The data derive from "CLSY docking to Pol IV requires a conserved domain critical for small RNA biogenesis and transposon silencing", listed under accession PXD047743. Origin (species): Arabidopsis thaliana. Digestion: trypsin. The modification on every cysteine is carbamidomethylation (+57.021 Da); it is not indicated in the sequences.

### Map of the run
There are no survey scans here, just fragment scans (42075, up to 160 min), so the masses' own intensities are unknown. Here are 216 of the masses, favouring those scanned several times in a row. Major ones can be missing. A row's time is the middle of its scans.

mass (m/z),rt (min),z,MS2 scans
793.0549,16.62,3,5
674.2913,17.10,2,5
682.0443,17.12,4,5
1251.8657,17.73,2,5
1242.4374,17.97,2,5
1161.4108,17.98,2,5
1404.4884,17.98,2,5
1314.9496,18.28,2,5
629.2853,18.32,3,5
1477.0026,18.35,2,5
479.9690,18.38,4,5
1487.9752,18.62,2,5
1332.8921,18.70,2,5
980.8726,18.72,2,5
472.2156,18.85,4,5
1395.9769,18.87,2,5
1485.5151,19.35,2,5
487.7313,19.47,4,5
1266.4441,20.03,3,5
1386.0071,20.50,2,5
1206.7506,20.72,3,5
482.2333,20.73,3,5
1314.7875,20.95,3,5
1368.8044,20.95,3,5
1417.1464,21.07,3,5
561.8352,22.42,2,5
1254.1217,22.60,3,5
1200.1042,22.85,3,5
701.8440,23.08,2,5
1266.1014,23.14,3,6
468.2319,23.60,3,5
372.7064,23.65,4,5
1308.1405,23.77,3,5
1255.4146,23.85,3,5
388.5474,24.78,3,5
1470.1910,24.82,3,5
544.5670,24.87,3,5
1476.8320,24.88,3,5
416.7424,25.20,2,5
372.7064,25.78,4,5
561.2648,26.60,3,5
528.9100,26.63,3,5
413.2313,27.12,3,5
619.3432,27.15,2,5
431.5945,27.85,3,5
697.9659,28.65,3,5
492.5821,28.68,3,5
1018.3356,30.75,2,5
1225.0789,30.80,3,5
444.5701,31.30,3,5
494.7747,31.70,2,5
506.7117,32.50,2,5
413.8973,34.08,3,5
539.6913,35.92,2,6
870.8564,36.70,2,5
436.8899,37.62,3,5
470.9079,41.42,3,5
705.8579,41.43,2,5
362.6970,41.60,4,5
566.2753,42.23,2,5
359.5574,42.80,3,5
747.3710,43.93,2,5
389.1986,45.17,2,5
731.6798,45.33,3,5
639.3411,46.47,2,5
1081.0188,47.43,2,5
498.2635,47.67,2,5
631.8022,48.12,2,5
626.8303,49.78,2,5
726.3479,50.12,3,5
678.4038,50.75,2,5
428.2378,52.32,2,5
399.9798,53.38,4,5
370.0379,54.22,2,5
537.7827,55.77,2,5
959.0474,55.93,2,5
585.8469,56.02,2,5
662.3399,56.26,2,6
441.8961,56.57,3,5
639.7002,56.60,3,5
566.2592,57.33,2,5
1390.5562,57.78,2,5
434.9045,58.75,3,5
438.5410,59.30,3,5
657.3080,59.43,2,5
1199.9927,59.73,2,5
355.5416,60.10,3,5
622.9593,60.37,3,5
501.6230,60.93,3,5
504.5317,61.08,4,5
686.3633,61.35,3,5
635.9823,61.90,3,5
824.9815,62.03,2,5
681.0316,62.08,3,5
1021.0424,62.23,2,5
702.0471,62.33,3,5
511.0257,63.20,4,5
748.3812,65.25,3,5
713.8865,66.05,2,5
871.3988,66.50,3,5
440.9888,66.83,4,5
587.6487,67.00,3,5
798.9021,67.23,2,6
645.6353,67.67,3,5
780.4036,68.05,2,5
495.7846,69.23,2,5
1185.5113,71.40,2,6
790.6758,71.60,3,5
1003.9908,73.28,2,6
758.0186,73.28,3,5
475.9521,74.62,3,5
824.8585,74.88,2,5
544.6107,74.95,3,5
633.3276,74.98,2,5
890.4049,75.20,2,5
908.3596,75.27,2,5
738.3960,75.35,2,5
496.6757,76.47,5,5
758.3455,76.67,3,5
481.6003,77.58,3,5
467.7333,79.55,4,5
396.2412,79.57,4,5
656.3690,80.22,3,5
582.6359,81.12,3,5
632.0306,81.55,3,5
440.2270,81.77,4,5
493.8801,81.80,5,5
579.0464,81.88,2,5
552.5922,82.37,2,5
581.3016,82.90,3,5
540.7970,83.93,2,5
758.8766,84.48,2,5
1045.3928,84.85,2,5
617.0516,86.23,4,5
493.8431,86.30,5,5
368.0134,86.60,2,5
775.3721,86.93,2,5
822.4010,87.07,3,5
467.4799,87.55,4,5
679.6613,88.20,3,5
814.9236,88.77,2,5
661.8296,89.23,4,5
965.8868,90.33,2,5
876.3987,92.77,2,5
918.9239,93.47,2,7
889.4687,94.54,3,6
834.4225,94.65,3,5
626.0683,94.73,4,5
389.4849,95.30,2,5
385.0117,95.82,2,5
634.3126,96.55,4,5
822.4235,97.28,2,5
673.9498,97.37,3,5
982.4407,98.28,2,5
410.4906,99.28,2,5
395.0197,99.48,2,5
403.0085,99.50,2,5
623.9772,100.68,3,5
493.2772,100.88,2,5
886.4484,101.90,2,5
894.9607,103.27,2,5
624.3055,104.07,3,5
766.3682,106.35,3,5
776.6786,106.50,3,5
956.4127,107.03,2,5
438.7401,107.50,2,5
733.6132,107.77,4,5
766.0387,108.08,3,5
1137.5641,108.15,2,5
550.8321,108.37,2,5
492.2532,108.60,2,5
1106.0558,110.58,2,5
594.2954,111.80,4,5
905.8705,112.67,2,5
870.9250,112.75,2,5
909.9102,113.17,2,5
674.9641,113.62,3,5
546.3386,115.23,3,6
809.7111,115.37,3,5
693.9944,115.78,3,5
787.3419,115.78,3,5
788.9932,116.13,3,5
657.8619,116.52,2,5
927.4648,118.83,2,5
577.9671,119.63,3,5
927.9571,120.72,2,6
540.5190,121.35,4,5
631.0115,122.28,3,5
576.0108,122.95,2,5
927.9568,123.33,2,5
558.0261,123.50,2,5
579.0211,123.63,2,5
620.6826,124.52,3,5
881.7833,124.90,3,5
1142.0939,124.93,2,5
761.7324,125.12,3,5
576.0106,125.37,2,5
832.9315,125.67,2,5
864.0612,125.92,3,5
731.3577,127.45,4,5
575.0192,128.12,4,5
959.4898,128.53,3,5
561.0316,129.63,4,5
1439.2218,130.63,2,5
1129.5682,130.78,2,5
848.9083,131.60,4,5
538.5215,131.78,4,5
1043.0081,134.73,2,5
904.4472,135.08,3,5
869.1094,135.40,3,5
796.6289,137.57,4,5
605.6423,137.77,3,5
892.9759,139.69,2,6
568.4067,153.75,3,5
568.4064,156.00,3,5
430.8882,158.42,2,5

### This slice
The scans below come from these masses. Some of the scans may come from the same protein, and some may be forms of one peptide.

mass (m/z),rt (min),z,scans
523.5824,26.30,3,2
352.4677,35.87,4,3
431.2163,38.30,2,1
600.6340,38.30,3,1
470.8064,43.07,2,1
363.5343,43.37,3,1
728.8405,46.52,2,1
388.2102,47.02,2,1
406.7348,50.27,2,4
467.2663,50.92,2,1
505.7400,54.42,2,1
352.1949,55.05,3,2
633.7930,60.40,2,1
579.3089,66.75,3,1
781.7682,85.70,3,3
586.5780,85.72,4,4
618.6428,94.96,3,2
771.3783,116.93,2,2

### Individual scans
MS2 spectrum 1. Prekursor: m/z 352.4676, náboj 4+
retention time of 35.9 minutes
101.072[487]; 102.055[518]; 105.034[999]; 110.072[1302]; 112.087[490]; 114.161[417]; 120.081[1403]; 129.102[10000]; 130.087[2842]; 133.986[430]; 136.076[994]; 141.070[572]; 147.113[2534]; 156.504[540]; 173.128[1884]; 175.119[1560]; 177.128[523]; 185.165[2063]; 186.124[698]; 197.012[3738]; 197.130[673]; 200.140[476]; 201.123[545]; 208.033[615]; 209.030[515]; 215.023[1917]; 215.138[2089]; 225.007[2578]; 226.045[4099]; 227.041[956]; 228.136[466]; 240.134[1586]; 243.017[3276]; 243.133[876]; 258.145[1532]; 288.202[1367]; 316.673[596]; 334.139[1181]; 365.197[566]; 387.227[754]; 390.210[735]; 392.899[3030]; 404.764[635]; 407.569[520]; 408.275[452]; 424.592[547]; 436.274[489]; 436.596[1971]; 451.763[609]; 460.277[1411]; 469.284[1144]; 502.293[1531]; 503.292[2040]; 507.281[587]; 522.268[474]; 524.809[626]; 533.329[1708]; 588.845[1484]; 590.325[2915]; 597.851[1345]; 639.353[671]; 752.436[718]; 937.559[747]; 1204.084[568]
Candidates, best first:
#1 VIEKGKLHNLQK (99%)
Source protein: CREG-like beta-barrel domain-containing protein (AN1_LOCUS4265, A0A654EI43)
Peak labels:
mz,ion
101.072,imm. Q
102.055,imm. E
110.072,imm. H
129.102,y1-H2O
130.087,y1-NH3
147.113,y1
185.165,a2
258.145,y2-NH3
436.596,y11(3+)
469.284,y8(2+)
502.293,y4
524.809,y9-NH3(2+)
533.329,y9(2+)
588.845,y10-H2O(2+)
597.851,y10(2+)
639.353,y5
752.436,y6
937.559,y8

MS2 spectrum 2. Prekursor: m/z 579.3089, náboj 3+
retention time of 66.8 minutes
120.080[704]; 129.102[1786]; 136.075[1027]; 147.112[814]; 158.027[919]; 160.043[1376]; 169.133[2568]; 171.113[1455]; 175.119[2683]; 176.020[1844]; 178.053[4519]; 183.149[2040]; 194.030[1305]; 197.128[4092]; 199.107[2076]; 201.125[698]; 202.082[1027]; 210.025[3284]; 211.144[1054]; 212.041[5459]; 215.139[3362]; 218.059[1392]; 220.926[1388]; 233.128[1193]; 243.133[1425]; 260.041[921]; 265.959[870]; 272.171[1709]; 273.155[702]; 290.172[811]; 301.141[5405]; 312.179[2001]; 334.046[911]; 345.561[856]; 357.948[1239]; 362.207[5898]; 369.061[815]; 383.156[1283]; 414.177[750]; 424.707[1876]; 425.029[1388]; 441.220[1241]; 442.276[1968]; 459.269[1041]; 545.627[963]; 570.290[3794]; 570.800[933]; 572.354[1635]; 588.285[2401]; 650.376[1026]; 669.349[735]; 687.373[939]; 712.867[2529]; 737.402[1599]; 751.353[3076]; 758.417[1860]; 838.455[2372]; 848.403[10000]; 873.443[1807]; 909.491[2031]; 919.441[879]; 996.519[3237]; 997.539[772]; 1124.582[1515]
Candidates, best first:
#1 TPISGGVQSATSAHGLPR (99%)
Source protein: CREG-like beta-barrel domain-containing protein (AN1_LOCUS4265, A0A654EI43)
Peak labels:
mz,ion
171.113,a2
175.119,y1
199.107,b2
202.082,internal SGG
272.171,y2
290.172,y5(2+)
442.276,y4
545.627,y17(3+)
650.376,y6
669.349,y14(2+)
712.867,y15(2+)
737.402,y7
838.455,y8
909.491,y9
996.519,y10
1124.582,y11

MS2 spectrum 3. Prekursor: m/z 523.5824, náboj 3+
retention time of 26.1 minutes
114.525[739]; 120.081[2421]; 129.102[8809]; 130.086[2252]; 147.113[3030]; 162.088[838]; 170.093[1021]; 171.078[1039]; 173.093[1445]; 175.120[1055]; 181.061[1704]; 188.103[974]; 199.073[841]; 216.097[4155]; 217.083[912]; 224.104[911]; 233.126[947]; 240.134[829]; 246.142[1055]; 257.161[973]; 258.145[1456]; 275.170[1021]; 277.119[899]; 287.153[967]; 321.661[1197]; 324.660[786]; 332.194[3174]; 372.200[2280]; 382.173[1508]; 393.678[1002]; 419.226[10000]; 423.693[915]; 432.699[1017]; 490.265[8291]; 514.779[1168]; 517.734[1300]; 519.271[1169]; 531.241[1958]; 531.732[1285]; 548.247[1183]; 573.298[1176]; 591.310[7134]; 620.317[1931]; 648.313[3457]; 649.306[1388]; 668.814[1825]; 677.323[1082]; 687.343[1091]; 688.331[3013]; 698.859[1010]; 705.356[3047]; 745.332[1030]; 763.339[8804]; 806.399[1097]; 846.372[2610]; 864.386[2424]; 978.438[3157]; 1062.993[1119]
Candidates, best first:
#1 SQRFEDTNTASGQK (99%)
Source protein: Peptidyl-prolyl cis-trans isomerase CYP21-4 (CYP21-4, Q9C835)
Peak labels:
mz,ion
120.081,imm. F
129.102,y1-H2O
130.086,y1-NH3
147.113,y1
173.093,internal TA
188.103,a2
199.073,b2-NH3
216.097,b2
217.083,internal DT
257.161,y2-H2O
258.145,y2-NH3
275.170,y2
277.119,internal FE
287.153,y6-H2O(2+)
324.660,b5(2+)
332.194,y3
372.200,b3
382.173,b6(2+)
419.226,y4
423.693,b7-H2O(2+)
432.699,b7(2+)
490.265,y5
519.271,b4
531.241,b9-H2O(2+)
531.732,b9-NH3(2+)
548.247,internal RFED
573.298,y6-H2O
591.310,y6
620.317,a5
648.313,b5
668.814,y12-NH3(2+)
677.323,y12(2+)
687.343,y7-H2O
688.331,y7-NH3
705.356,y7
745.332,b6-H2O
763.339,b6
806.399,y8
846.372,b7-H2O
864.386,b7
978.438,b8

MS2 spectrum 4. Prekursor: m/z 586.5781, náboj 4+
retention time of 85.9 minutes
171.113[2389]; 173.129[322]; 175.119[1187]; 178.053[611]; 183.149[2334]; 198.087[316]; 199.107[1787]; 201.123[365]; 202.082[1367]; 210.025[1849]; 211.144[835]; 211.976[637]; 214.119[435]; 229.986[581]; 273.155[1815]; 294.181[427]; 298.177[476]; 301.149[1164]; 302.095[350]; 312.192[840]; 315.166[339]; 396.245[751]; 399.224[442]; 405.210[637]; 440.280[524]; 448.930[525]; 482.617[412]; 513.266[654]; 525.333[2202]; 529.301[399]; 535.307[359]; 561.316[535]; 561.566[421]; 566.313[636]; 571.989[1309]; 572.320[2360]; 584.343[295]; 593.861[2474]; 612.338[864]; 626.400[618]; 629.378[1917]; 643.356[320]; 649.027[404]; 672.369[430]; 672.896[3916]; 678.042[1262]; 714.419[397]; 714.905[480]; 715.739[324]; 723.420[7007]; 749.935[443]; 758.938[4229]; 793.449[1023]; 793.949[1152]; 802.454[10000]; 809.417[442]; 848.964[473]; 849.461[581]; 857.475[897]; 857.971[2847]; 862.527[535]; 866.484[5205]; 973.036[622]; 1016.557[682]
Relative to scan 2, the neutral mass is about 607.38 Da heavier. The peaks in common include that scan's b2 and y1. Moved by the same mass, divided by the ion's charge: scan 2's y5(2+) to 593.861 (y11(2+) here), y14(2+) to 973.036 (y20(2+) here), y15(2+) to 1016.557 (y21(2+) here).
Candidates, best first:
#1 TPISGGVQSATSAHGLPRPALAVR (99%)
Source protein: CREG-like beta-barrel domain-containing protein (AN1_LOCUS4265, A0A654EI43)
Peak labels:
mz,ion
171.113,a2
173.129,internal IS-CO
175.119,y1
183.149,internal PI-CO
199.107,b2
201.123,internal IS
202.082,internal SGG
211.144,internal PI
214.119,internal GGV
294.181,b3-H2O
298.177,internal PIS
301.149,internal SGGV
312.192,b3
315.166,internal VQS
396.245,y11(3+)
399.224,b4
440.280,y8(2+)
448.930,y13(3+)
482.617,y14(3+)
513.266,b6
525.333,y10(2+)
535.307,y16(3+)
561.316,y23(4+)
561.566,y23(4+) 13C
584.343,a7
593.861,y11(2+)
612.338,b7
626.400,y6
629.378,y12(2+)
649.027,y20(3+)
672.896,y13(2+)
678.042,y21(3+)
714.419,y14-H2O(2+)
714.905,y14-NH3(2+)
715.739,y22(3+)
723.420,y14(2+)
749.935,y15-H2O(2+)
758.938,y15(2+)
793.449,y16-H2O(2+)
793.949,y16-NH3(2+)
802.454,y16(2+)
809.417,b9-H2O
857.475,y17-H2O(2+)
857.971,y17-NH3(2+)
862.527,y8-NH3
866.484,y17(2+)
973.036,y20(2+)
1016.557,y21(2+)

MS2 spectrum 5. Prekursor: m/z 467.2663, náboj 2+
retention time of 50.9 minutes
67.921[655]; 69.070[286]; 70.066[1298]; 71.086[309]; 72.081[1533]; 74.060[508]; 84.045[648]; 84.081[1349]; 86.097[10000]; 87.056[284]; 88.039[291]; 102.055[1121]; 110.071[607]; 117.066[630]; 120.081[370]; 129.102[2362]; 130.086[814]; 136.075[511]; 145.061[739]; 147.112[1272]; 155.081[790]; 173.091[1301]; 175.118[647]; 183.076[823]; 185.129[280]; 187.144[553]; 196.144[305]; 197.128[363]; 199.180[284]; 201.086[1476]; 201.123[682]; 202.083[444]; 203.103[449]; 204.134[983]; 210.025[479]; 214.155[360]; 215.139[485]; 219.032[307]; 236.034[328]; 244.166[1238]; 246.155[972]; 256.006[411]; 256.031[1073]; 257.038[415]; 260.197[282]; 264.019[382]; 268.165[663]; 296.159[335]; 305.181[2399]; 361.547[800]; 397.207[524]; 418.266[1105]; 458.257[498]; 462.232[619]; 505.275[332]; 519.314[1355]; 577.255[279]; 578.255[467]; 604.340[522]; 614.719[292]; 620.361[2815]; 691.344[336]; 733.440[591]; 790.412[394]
Candidates, best first:
#1 EAITTITGK (99%)
Source protein: Large ribosomal subunit protein uL1z (RPL10AA, Q8VZB9)
Peak labels:
mz,ion
74.060,imm. T
84.045,imm. E-H2O
84.081,imm. K-NH3
86.097,imm. L/I
102.055,a1
129.102,y1-H2O
130.086,y1-NH3
147.112,y1
173.091,a2
183.076,b2-H2O
185.129,internal AI
187.144,internal IT-CO
197.128,internal IT-H2O
201.086,b2
201.123,y4-NH3(2+)
203.103,internal TT
204.134,y2
215.139,internal IT
296.159,b3-H2O
305.181,y3
397.207,b4-H2O
418.266,y4
458.257,parent-H2O(2+)
519.314,y5
620.361,y6
733.440,y7
Another precursor seems to contribute: SGGEVNFPK (2+, m/z 467.74): b2 145.061, b3 202.083, y2 244.166, y4 505.275, y5 604.340, y7 790.412

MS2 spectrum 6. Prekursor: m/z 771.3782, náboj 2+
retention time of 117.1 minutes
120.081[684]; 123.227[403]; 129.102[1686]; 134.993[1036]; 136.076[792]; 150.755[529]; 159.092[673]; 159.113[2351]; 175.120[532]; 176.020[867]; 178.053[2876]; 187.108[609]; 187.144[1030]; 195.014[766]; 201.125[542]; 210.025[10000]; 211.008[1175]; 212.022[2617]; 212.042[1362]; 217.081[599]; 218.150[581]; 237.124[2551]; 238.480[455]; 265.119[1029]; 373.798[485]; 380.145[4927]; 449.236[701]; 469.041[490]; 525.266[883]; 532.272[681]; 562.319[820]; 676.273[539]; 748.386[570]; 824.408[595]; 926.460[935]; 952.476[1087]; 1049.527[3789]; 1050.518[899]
Candidates, best first:
#1 TYDLPGFADINTSK (99%)
Source protein: Peptidyl-prolyl cis-trans isomerase CYP21-4 (CYP21-4, Q9C835)
Peak labels:
mz,ion
120.081,imm. F
129.102,y1-H2O
136.076,imm. Y
237.124,a2
265.119,b2
380.145,b3
449.236,y4
525.266,y10(2+)
562.319,y5
748.386,y7
952.476,y9
1049.527,y10

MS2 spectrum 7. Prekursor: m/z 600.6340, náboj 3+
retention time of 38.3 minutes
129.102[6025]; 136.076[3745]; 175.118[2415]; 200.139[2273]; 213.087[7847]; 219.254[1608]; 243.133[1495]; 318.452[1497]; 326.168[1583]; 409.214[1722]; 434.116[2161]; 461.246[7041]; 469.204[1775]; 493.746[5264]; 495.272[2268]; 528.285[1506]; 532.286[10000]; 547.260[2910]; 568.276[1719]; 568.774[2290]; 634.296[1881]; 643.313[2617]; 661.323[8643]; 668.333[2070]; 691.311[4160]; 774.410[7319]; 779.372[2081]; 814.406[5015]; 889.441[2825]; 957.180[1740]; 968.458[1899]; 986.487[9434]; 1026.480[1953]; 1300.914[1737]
Candidates, best first:
#1 AKQQETQPDLEAGQTR (99%)
Source protein: Nucleobase-ascorbate transporter 12 (NAT12, Q3E7D0)
Peak labels:
mz,ion
175.118,y1
200.139,b2
213.087,internal PD
243.133,internal LE
326.168,internal PDL
461.246,y4
493.746,y9(2+)
532.286,y5
568.276,b5-NH3
643.313,y6-H2O
661.323,y6
668.333,b6-H2O
774.410,y7
814.406,b7
889.441,y8
986.487,y9
1026.480,b9

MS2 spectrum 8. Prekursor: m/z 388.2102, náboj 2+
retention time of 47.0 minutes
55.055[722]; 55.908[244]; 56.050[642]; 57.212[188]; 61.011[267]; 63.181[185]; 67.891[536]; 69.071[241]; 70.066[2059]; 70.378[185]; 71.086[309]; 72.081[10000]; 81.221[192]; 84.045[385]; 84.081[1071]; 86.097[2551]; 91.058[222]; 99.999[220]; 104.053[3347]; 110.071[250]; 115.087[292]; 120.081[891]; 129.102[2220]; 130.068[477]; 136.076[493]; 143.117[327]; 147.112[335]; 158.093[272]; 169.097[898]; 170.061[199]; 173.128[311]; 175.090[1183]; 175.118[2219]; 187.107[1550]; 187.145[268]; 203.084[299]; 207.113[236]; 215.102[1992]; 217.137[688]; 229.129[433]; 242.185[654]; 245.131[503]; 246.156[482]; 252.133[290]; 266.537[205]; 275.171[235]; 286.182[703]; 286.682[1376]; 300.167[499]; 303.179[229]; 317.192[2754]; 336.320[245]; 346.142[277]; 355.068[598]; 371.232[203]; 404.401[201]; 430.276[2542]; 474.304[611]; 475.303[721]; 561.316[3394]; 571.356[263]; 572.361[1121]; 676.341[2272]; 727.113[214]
Candidates, best first:
#1 VDMIAAR (99%)
Source protein: Phragmoplastin DRP1A (DRP1A, P42697) (or a close relative)
Peak labels:
mz,ion
72.081,imm. V
86.097,imm. L/I
104.053,imm. M
158.093,y1-NH3
175.118,y1
187.107,a2
215.102,b2
217.137,internal MI-CO
229.129,y2-NH3
245.131,internal MI
246.156,y2
300.167,y3-NH3
317.192,y3
346.142,b3
430.276,y4
561.316,y5
676.341,y6

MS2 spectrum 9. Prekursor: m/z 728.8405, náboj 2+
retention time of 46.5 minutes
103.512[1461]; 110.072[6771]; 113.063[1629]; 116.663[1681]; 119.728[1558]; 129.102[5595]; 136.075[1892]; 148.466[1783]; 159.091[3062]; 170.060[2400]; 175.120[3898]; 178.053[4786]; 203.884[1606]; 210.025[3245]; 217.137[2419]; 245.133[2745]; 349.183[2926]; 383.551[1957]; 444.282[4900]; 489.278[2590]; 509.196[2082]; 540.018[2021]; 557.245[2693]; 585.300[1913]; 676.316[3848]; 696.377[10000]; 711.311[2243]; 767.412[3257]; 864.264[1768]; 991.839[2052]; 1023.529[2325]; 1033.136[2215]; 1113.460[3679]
Candidates, best first:
#1 WSCQQAPLHSSR (80%)
#2 another sequence or form (20%)
Source protein: GPI transamidase component Gpi16 subunit family protein (At3g07140, A0A384K908), if the peptide is right
Peak labels:
mz,ion
110.072,imm. H
159.091,imm. W
175.120,y1
349.183,y3
696.377,y6
767.412,y7
1023.529,y9

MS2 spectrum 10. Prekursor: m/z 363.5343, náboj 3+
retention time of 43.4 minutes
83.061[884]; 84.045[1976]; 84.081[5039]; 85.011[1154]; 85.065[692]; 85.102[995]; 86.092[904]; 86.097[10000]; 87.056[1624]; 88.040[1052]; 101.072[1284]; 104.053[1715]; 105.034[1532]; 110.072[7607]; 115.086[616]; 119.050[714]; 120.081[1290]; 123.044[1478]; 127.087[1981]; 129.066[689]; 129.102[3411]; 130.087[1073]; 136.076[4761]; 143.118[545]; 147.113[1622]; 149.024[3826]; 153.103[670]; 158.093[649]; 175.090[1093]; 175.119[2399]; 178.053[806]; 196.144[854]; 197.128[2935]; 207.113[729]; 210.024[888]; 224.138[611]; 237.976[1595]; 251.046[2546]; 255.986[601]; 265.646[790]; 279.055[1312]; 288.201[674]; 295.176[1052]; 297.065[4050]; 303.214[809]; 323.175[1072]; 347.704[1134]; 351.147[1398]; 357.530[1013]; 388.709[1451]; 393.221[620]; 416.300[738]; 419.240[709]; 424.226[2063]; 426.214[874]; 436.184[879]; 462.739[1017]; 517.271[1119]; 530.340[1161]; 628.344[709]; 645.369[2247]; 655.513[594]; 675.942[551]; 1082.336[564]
Candidates, best first:
#1 QLAMDNIRK (99%)
Source protein: Phragmoplastin DRP1A (DRP1A, P42697)
Peak labels:
mz,ion
84.045,imm. Q-NH3
84.081,imm. K-NH3
86.097,imm. L/I
87.056,imm. N
88.040,imm. D
101.072,a1
104.053,imm. M
129.102,y1-H2O
130.087,y1-NH3
147.113,y1
224.138,b2-H2O
295.176,b3-H2O
303.214,y2
357.530,parent-H2O(3+)
388.709,y6(2+)
416.300,y3
424.226,y7(2+)
426.214,b4-H2O
462.739,b8-H2O(2+)
530.340,y4
628.344,y5-NH3
645.369,y5

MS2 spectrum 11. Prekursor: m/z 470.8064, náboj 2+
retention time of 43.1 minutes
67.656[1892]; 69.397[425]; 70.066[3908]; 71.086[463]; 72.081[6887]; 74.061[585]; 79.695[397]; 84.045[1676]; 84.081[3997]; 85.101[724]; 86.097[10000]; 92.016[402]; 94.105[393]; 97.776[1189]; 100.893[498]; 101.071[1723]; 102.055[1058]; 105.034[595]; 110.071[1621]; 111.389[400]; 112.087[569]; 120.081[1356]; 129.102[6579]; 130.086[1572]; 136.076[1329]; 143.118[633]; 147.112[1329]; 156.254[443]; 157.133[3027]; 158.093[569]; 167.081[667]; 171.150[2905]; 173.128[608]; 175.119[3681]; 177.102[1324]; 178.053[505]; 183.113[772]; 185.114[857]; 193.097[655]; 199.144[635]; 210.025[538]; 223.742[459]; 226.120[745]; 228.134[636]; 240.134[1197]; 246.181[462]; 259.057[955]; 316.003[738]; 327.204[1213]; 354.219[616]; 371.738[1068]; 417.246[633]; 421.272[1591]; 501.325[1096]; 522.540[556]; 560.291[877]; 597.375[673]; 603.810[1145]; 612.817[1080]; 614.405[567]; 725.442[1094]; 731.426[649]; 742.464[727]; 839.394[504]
Candidates, best first:
#1 VVQILGRR (95%)
Source protein: Chaperone protein ClpC1, chloroplastic (CLPC1, Q9FI56)
Peak labels:
mz,ion
72.081,imm. V
84.045,imm. Q-NH3
86.097,imm. L/I
101.071,imm. Q
112.087,imm. R-NH3
158.093,y1-NH3
171.150,a2
175.119,y1
199.144,b2
327.204,b3
371.738,y6(2+)
421.272,y7(2+)
501.325,y4
614.405,y5
725.442,y6-NH3
742.464,y6

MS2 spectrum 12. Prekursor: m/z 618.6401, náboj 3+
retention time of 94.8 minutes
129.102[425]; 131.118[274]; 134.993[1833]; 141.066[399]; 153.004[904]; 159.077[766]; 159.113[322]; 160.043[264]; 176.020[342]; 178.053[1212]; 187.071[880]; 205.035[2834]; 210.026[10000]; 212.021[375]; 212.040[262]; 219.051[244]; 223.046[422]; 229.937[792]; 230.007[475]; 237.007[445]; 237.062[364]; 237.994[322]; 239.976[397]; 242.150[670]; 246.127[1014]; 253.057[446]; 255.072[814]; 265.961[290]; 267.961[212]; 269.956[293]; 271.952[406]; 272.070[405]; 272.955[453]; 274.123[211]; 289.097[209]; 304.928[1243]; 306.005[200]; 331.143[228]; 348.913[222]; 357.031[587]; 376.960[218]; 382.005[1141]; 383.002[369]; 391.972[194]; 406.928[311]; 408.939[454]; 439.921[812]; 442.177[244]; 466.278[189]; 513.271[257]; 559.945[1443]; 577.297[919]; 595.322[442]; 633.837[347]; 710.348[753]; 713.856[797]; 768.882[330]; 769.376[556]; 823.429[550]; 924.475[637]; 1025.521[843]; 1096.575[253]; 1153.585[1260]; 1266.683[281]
Candidates, best first:
#1 GELQCIGATTLDEYRK (75%)
#2 GELQCIGATTIDEYRK (25%)
These differ only by I and L, which have the same mass.
Source protein: Chaperone protein ClpC1, chloroplastic (CLPC1, Q9FI56) (or a close relative)
Peak labels (best match):
mz,ion
129.102,y1-H2O
159.077,a2
187.071,b2
242.150,internal IGA
331.143,internal CIG
466.278,y3
513.271,y8(2+)
577.297,y10(2+)
595.322,y4
633.837,y11(2+)
710.348,y5
713.856,y12(2+)
768.882,y13-H2O(2+)
769.376,y13-NH3(2+)
823.429,y6
924.475,y7
1025.521,y8
1096.575,y9
1153.585,y10
1266.683,y11

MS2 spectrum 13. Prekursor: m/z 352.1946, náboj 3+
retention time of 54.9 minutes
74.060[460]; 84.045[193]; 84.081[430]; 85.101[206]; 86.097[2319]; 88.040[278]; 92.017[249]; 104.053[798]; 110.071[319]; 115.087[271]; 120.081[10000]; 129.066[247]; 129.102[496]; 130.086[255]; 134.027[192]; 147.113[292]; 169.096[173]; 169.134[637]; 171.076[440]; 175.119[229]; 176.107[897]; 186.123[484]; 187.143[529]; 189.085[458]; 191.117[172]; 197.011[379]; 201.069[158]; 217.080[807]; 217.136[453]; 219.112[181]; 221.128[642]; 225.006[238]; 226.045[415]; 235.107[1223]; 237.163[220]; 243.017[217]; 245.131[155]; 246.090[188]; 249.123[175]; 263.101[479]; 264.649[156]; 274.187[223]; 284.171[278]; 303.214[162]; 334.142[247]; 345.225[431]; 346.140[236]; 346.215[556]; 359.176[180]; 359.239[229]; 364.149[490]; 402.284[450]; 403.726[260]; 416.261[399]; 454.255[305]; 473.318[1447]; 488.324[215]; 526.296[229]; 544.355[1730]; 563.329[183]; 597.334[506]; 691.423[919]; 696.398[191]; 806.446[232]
Candidates, best first:
#1 FTDFAAVRK (99%)
Source protein: Phragmoplastin DRP1A (DRP1A, P42697)
Peak labels:
mz,ion
74.060,y1(2+)
84.081,imm. K-NH3
88.040,imm. D
120.081,imm. F
129.102,y1-H2O
130.086,y1-NH3
147.113,y1
189.085,internal TD-CO
191.117,internal FA-CO
217.080,internal TD
219.112,internal FA
221.128,a2
235.107,internal DF-CO
237.163,y4(2+)
249.123,b2
263.101,internal DF
303.214,y2
346.140,b3-H2O
346.215,y6(2+)
364.149,b3
402.284,y3
403.726,y7(2+)
454.255,y8(2+)
473.318,y4
544.355,y5
691.423,y6
806.446,y7
Another precursor seems to contribute: LMNVAEIHK (3+, m/z 352.20): b2 245.131, y2 284.171, b3 359.176, y4 526.296, y5 597.334, y6 696.398

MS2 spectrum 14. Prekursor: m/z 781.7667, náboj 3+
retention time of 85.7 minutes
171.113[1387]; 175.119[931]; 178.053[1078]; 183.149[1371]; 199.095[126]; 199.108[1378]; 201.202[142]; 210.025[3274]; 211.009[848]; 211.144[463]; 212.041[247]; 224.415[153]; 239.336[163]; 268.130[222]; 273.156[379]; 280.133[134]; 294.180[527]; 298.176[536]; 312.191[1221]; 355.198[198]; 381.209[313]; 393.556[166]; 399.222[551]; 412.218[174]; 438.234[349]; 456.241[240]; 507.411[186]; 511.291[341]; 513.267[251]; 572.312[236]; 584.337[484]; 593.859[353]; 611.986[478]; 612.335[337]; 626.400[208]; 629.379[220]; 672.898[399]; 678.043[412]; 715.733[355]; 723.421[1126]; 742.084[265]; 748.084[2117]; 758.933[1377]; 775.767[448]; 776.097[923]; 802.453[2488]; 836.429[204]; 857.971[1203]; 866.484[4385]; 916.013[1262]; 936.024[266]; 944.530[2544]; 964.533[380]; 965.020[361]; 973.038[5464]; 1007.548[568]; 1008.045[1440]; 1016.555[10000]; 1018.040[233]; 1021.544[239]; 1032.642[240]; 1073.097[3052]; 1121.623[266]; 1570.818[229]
Same neutral mass as scan 4, in a different charge state and at about the same time. Shared peaks include scan 4's y14(2+), y15(2+), y16(2+), y17(2+), y20(2+), y21(2+), y21(3+) and y22(3+).
Candidates, best first:
#1 TPISGGVQSATSAHGLPRPALAVR (99%)
Source protein: CREG-like beta-barrel domain-containing protein (AN1_LOCUS4265, A0A654EI43)
Peak labels:
mz,ion
171.113,a2
175.119,y1
183.149,internal PI-CO
199.108,b2
211.144,internal PI
294.180,b3-H2O
298.176,internal PIS
312.191,b3
355.198,internal PISG
381.209,b4-H2O
399.222,b4
412.218,internal PISGG
438.234,b5-H2O
456.241,b5
513.267,b6
584.337,a7
593.859,y11(2+)
612.335,b7
626.400,y6
629.379,y12(2+)
672.898,y13(2+)
678.043,y21(3+)
715.733,y22(3+)
723.421,y14(2+)
748.084,y23(3+)
758.933,y15(2+)
775.767,parent-H2O(3+)
776.097,parent-NH3(3+)
802.453,y16(2+)
857.971,y17-NH3(2+)
866.484,y17(2+)
916.013,y18(2+)
936.024,y19-NH3(2+)
944.530,y19(2+)
964.533,y20-NH3(2+)
973.038,y20(2+)
1007.548,y21-H2O(2+)
1008.045,y21-NH3(2+)
1016.555,y21(2+)
1073.097,y22(2+)
1121.623,y23(2+)

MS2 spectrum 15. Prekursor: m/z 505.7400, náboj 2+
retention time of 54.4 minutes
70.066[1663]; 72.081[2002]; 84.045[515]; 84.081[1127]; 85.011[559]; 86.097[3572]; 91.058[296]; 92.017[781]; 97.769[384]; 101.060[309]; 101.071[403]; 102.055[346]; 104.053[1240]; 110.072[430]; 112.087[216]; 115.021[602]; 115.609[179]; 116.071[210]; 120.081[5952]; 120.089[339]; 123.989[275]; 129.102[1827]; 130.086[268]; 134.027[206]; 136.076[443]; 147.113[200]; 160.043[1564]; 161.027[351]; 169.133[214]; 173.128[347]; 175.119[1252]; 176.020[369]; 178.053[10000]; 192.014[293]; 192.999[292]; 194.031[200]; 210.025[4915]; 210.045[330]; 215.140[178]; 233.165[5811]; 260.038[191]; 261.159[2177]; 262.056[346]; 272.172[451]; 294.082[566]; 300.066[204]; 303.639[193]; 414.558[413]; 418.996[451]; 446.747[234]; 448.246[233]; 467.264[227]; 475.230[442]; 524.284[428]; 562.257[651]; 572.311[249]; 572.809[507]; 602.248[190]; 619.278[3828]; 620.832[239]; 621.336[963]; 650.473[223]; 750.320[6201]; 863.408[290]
Candidates, best first:
#1 FLMGSGNER (99%)
Source protein: GPI transamidase component Gpi16 subunit family protein (At3g07140, A0A384K908)
Peak labels:
mz,ion
84.045,imm. E-H2O
86.097,imm. L/I
102.055,imm. E
104.053,imm. M
112.087,imm. R-NH3
120.081,imm. F
175.119,y1
233.165,a2
261.159,b2
475.230,y4
562.257,y5
602.248,y6-NH3
619.278,y6
750.320,y7
863.408,y8

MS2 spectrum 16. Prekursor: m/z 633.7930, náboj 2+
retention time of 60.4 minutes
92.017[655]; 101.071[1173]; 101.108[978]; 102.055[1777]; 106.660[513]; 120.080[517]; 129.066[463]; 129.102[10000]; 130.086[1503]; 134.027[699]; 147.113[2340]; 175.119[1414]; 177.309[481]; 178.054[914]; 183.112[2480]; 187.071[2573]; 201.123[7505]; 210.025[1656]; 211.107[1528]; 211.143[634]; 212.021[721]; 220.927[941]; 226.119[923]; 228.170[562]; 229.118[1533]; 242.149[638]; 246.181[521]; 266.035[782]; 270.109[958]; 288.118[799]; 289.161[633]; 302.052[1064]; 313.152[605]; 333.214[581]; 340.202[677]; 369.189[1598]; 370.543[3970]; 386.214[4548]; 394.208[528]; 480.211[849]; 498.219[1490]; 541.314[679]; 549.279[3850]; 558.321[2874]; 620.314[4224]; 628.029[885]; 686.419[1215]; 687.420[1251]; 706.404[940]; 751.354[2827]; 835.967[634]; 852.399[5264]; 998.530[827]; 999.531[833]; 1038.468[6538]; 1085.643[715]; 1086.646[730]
Candidates, best first:
#1 EVGETMAYPNR (99%)
Source protein: Histone deacetylase complex subunit SAP18 (At2g45640, O64644)
Peak labels:
mz,ion
102.055,a1
175.119,y1
187.071,internal GE
201.123,a2
211.107,b2-H2O
229.118,b2
270.109,internal GET-H2O
288.118,internal GET
289.161,y2
369.189,y3-NH3
386.214,y3
498.219,b5-H2O
549.279,y4
620.314,y5
751.354,y6
852.399,y7
1038.468,y9

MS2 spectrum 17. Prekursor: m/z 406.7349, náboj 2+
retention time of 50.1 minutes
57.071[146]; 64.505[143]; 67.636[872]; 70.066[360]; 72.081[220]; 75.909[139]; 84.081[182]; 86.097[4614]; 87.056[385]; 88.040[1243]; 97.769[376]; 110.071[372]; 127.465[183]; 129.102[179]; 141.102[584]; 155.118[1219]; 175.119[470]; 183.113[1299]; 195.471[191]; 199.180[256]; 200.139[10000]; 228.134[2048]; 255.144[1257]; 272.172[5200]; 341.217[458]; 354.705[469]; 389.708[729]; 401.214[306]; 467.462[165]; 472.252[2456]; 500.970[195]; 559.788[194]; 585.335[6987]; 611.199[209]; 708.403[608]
Candidates, best first:
#1 NILAEPR (99%)
Source protein: CREG-like beta-barrel domain-containing protein (AN1_LOCUS4265, A0A654EI43)
Peak labels:
mz,ion
70.066,imm. P
86.097,imm. L/I
87.056,a1
175.119,y1
200.139,a2
228.134,b2
255.144,y2-NH3
272.172,y2
341.217,b3
401.214,y3
472.252,y4
585.335,y5

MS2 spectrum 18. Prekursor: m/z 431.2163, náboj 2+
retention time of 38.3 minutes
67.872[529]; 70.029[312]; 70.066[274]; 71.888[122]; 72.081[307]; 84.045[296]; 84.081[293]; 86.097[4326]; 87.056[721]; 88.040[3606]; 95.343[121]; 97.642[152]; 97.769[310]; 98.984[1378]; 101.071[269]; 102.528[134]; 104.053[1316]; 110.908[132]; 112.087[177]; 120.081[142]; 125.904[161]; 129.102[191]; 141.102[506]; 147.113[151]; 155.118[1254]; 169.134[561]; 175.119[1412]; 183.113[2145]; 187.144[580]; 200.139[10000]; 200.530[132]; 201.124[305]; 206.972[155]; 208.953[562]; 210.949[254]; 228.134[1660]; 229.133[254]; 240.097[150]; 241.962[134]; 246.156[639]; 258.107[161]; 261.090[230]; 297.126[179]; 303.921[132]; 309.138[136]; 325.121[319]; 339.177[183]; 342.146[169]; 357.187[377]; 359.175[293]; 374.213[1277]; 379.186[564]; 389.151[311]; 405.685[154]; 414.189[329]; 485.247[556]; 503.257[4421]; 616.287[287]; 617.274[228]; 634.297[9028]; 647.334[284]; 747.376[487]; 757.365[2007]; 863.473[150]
Candidates, best first:
#1 NLMEQAR (99%)
Source protein: CREG-like beta-barrel domain-containing protein (AN1_LOCUS4265, A0A654EI43)
Peak labels:
mz,ion
84.045,imm. E-H2O
86.097,imm. L/I
87.056,a1
101.071,imm. Q
104.053,imm. M
112.087,imm. R-NH3
175.119,y1
200.139,a2
228.134,b2
229.133,y2-NH3
240.097,internal EQ-H2O
246.156,y2
258.107,internal EQ
261.090,internal ME
309.138,y5-NH3(2+)
342.146,b3-NH3
357.187,y3-NH3
359.175,b3
374.213,y3
389.151,internal MEQ
485.247,y4-H2O
503.257,y4
617.274,y5-NH3
634.297,y5
747.376,y6

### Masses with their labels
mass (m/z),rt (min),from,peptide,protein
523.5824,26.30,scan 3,SQRFEDTNTASGQK,CYP21-4
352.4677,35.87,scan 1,VIEKGKLHNLQK,CREG-like beta-barrel domain-containing protein (A0A654EI43)
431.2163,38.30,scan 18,NLMEQAR,CREG-like beta-barrel domain-containing protein (A0A654EI43)
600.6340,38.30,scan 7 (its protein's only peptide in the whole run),AKQQETQPDLEAGQTR,NAT12 (rests on one peptide)
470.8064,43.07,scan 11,VVQILGRR,CLPC1
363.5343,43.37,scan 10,QLAMDNIRK,DRP1A
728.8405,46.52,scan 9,WSCQQAPLHSSR (uncertain),"GPI transamidase component Gpi16 subunit family protein (A0A384K908), if the peptide is right"
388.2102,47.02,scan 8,VDMIAAR,DRP1A (or a close relative)
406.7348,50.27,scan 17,NILAEPR,CREG-like beta-barrel domain-containing protein (A0A654EI43)
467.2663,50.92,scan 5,EAITTITGK,RPL10AA
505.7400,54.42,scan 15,FLMGSGNER,GPI transamidase component Gpi16 subunit family protein (A0A384K908)
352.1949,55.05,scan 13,FTDFAAVRK,DRP1A
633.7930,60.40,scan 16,EVGETMAYPNR,At2g45640
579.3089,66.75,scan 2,TPISGGVQSATSAHGLPR,CREG-like beta-barrel domain-containing protein (A0A654EI43)
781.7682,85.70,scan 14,TPISGGVQSATSAHGLPRPALAVR,CREG-like beta-barrel domain-containing protein (A0A654EI43)
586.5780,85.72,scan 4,TPISGGVQSATSAHGLPRPALAVR,CREG-like beta-barrel domain-containing protein (A0A654EI43)
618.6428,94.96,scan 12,GELQCIGATTLDEYRK (I or L uncertain),CLPC1 (or a close relative)
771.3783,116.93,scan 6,TYDLPGFADINTSK,CYP21-4

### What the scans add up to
- Scans 1, 2, 4, 14, 17 and 18: 5 peptides of CREG-like beta-barrel domain-containing protein (AN1_LOCUS4265, A0A654EI43). These scans cover residues 129-159, 206-212 and 381-392 of its 392 residues.
- Scans 3 and 6: 2 peptides of Peptidyl-prolyl cis-trans isomerase CYP21-4 (CYP21-4, Q9C835). These scans cover residues 62-89 of its 236 residues.
- Scans 8, 10 and 13: 3 peptides of Phragmoplastin DRP1A (DRP1A, P42697). These scans cover residues 97-105, 252-258 and 380-388 of its 610 residues. 1 of the peptides could also come from a close relative.
- Scans 11 and 12: 2 peptides of Chaperone protein ClpC1, chloroplastic (CLPC1, Q9FI56). These scans cover residues 286-293 and 401-416 of its 929 residues. 1 of the peptides could also come from a close relative.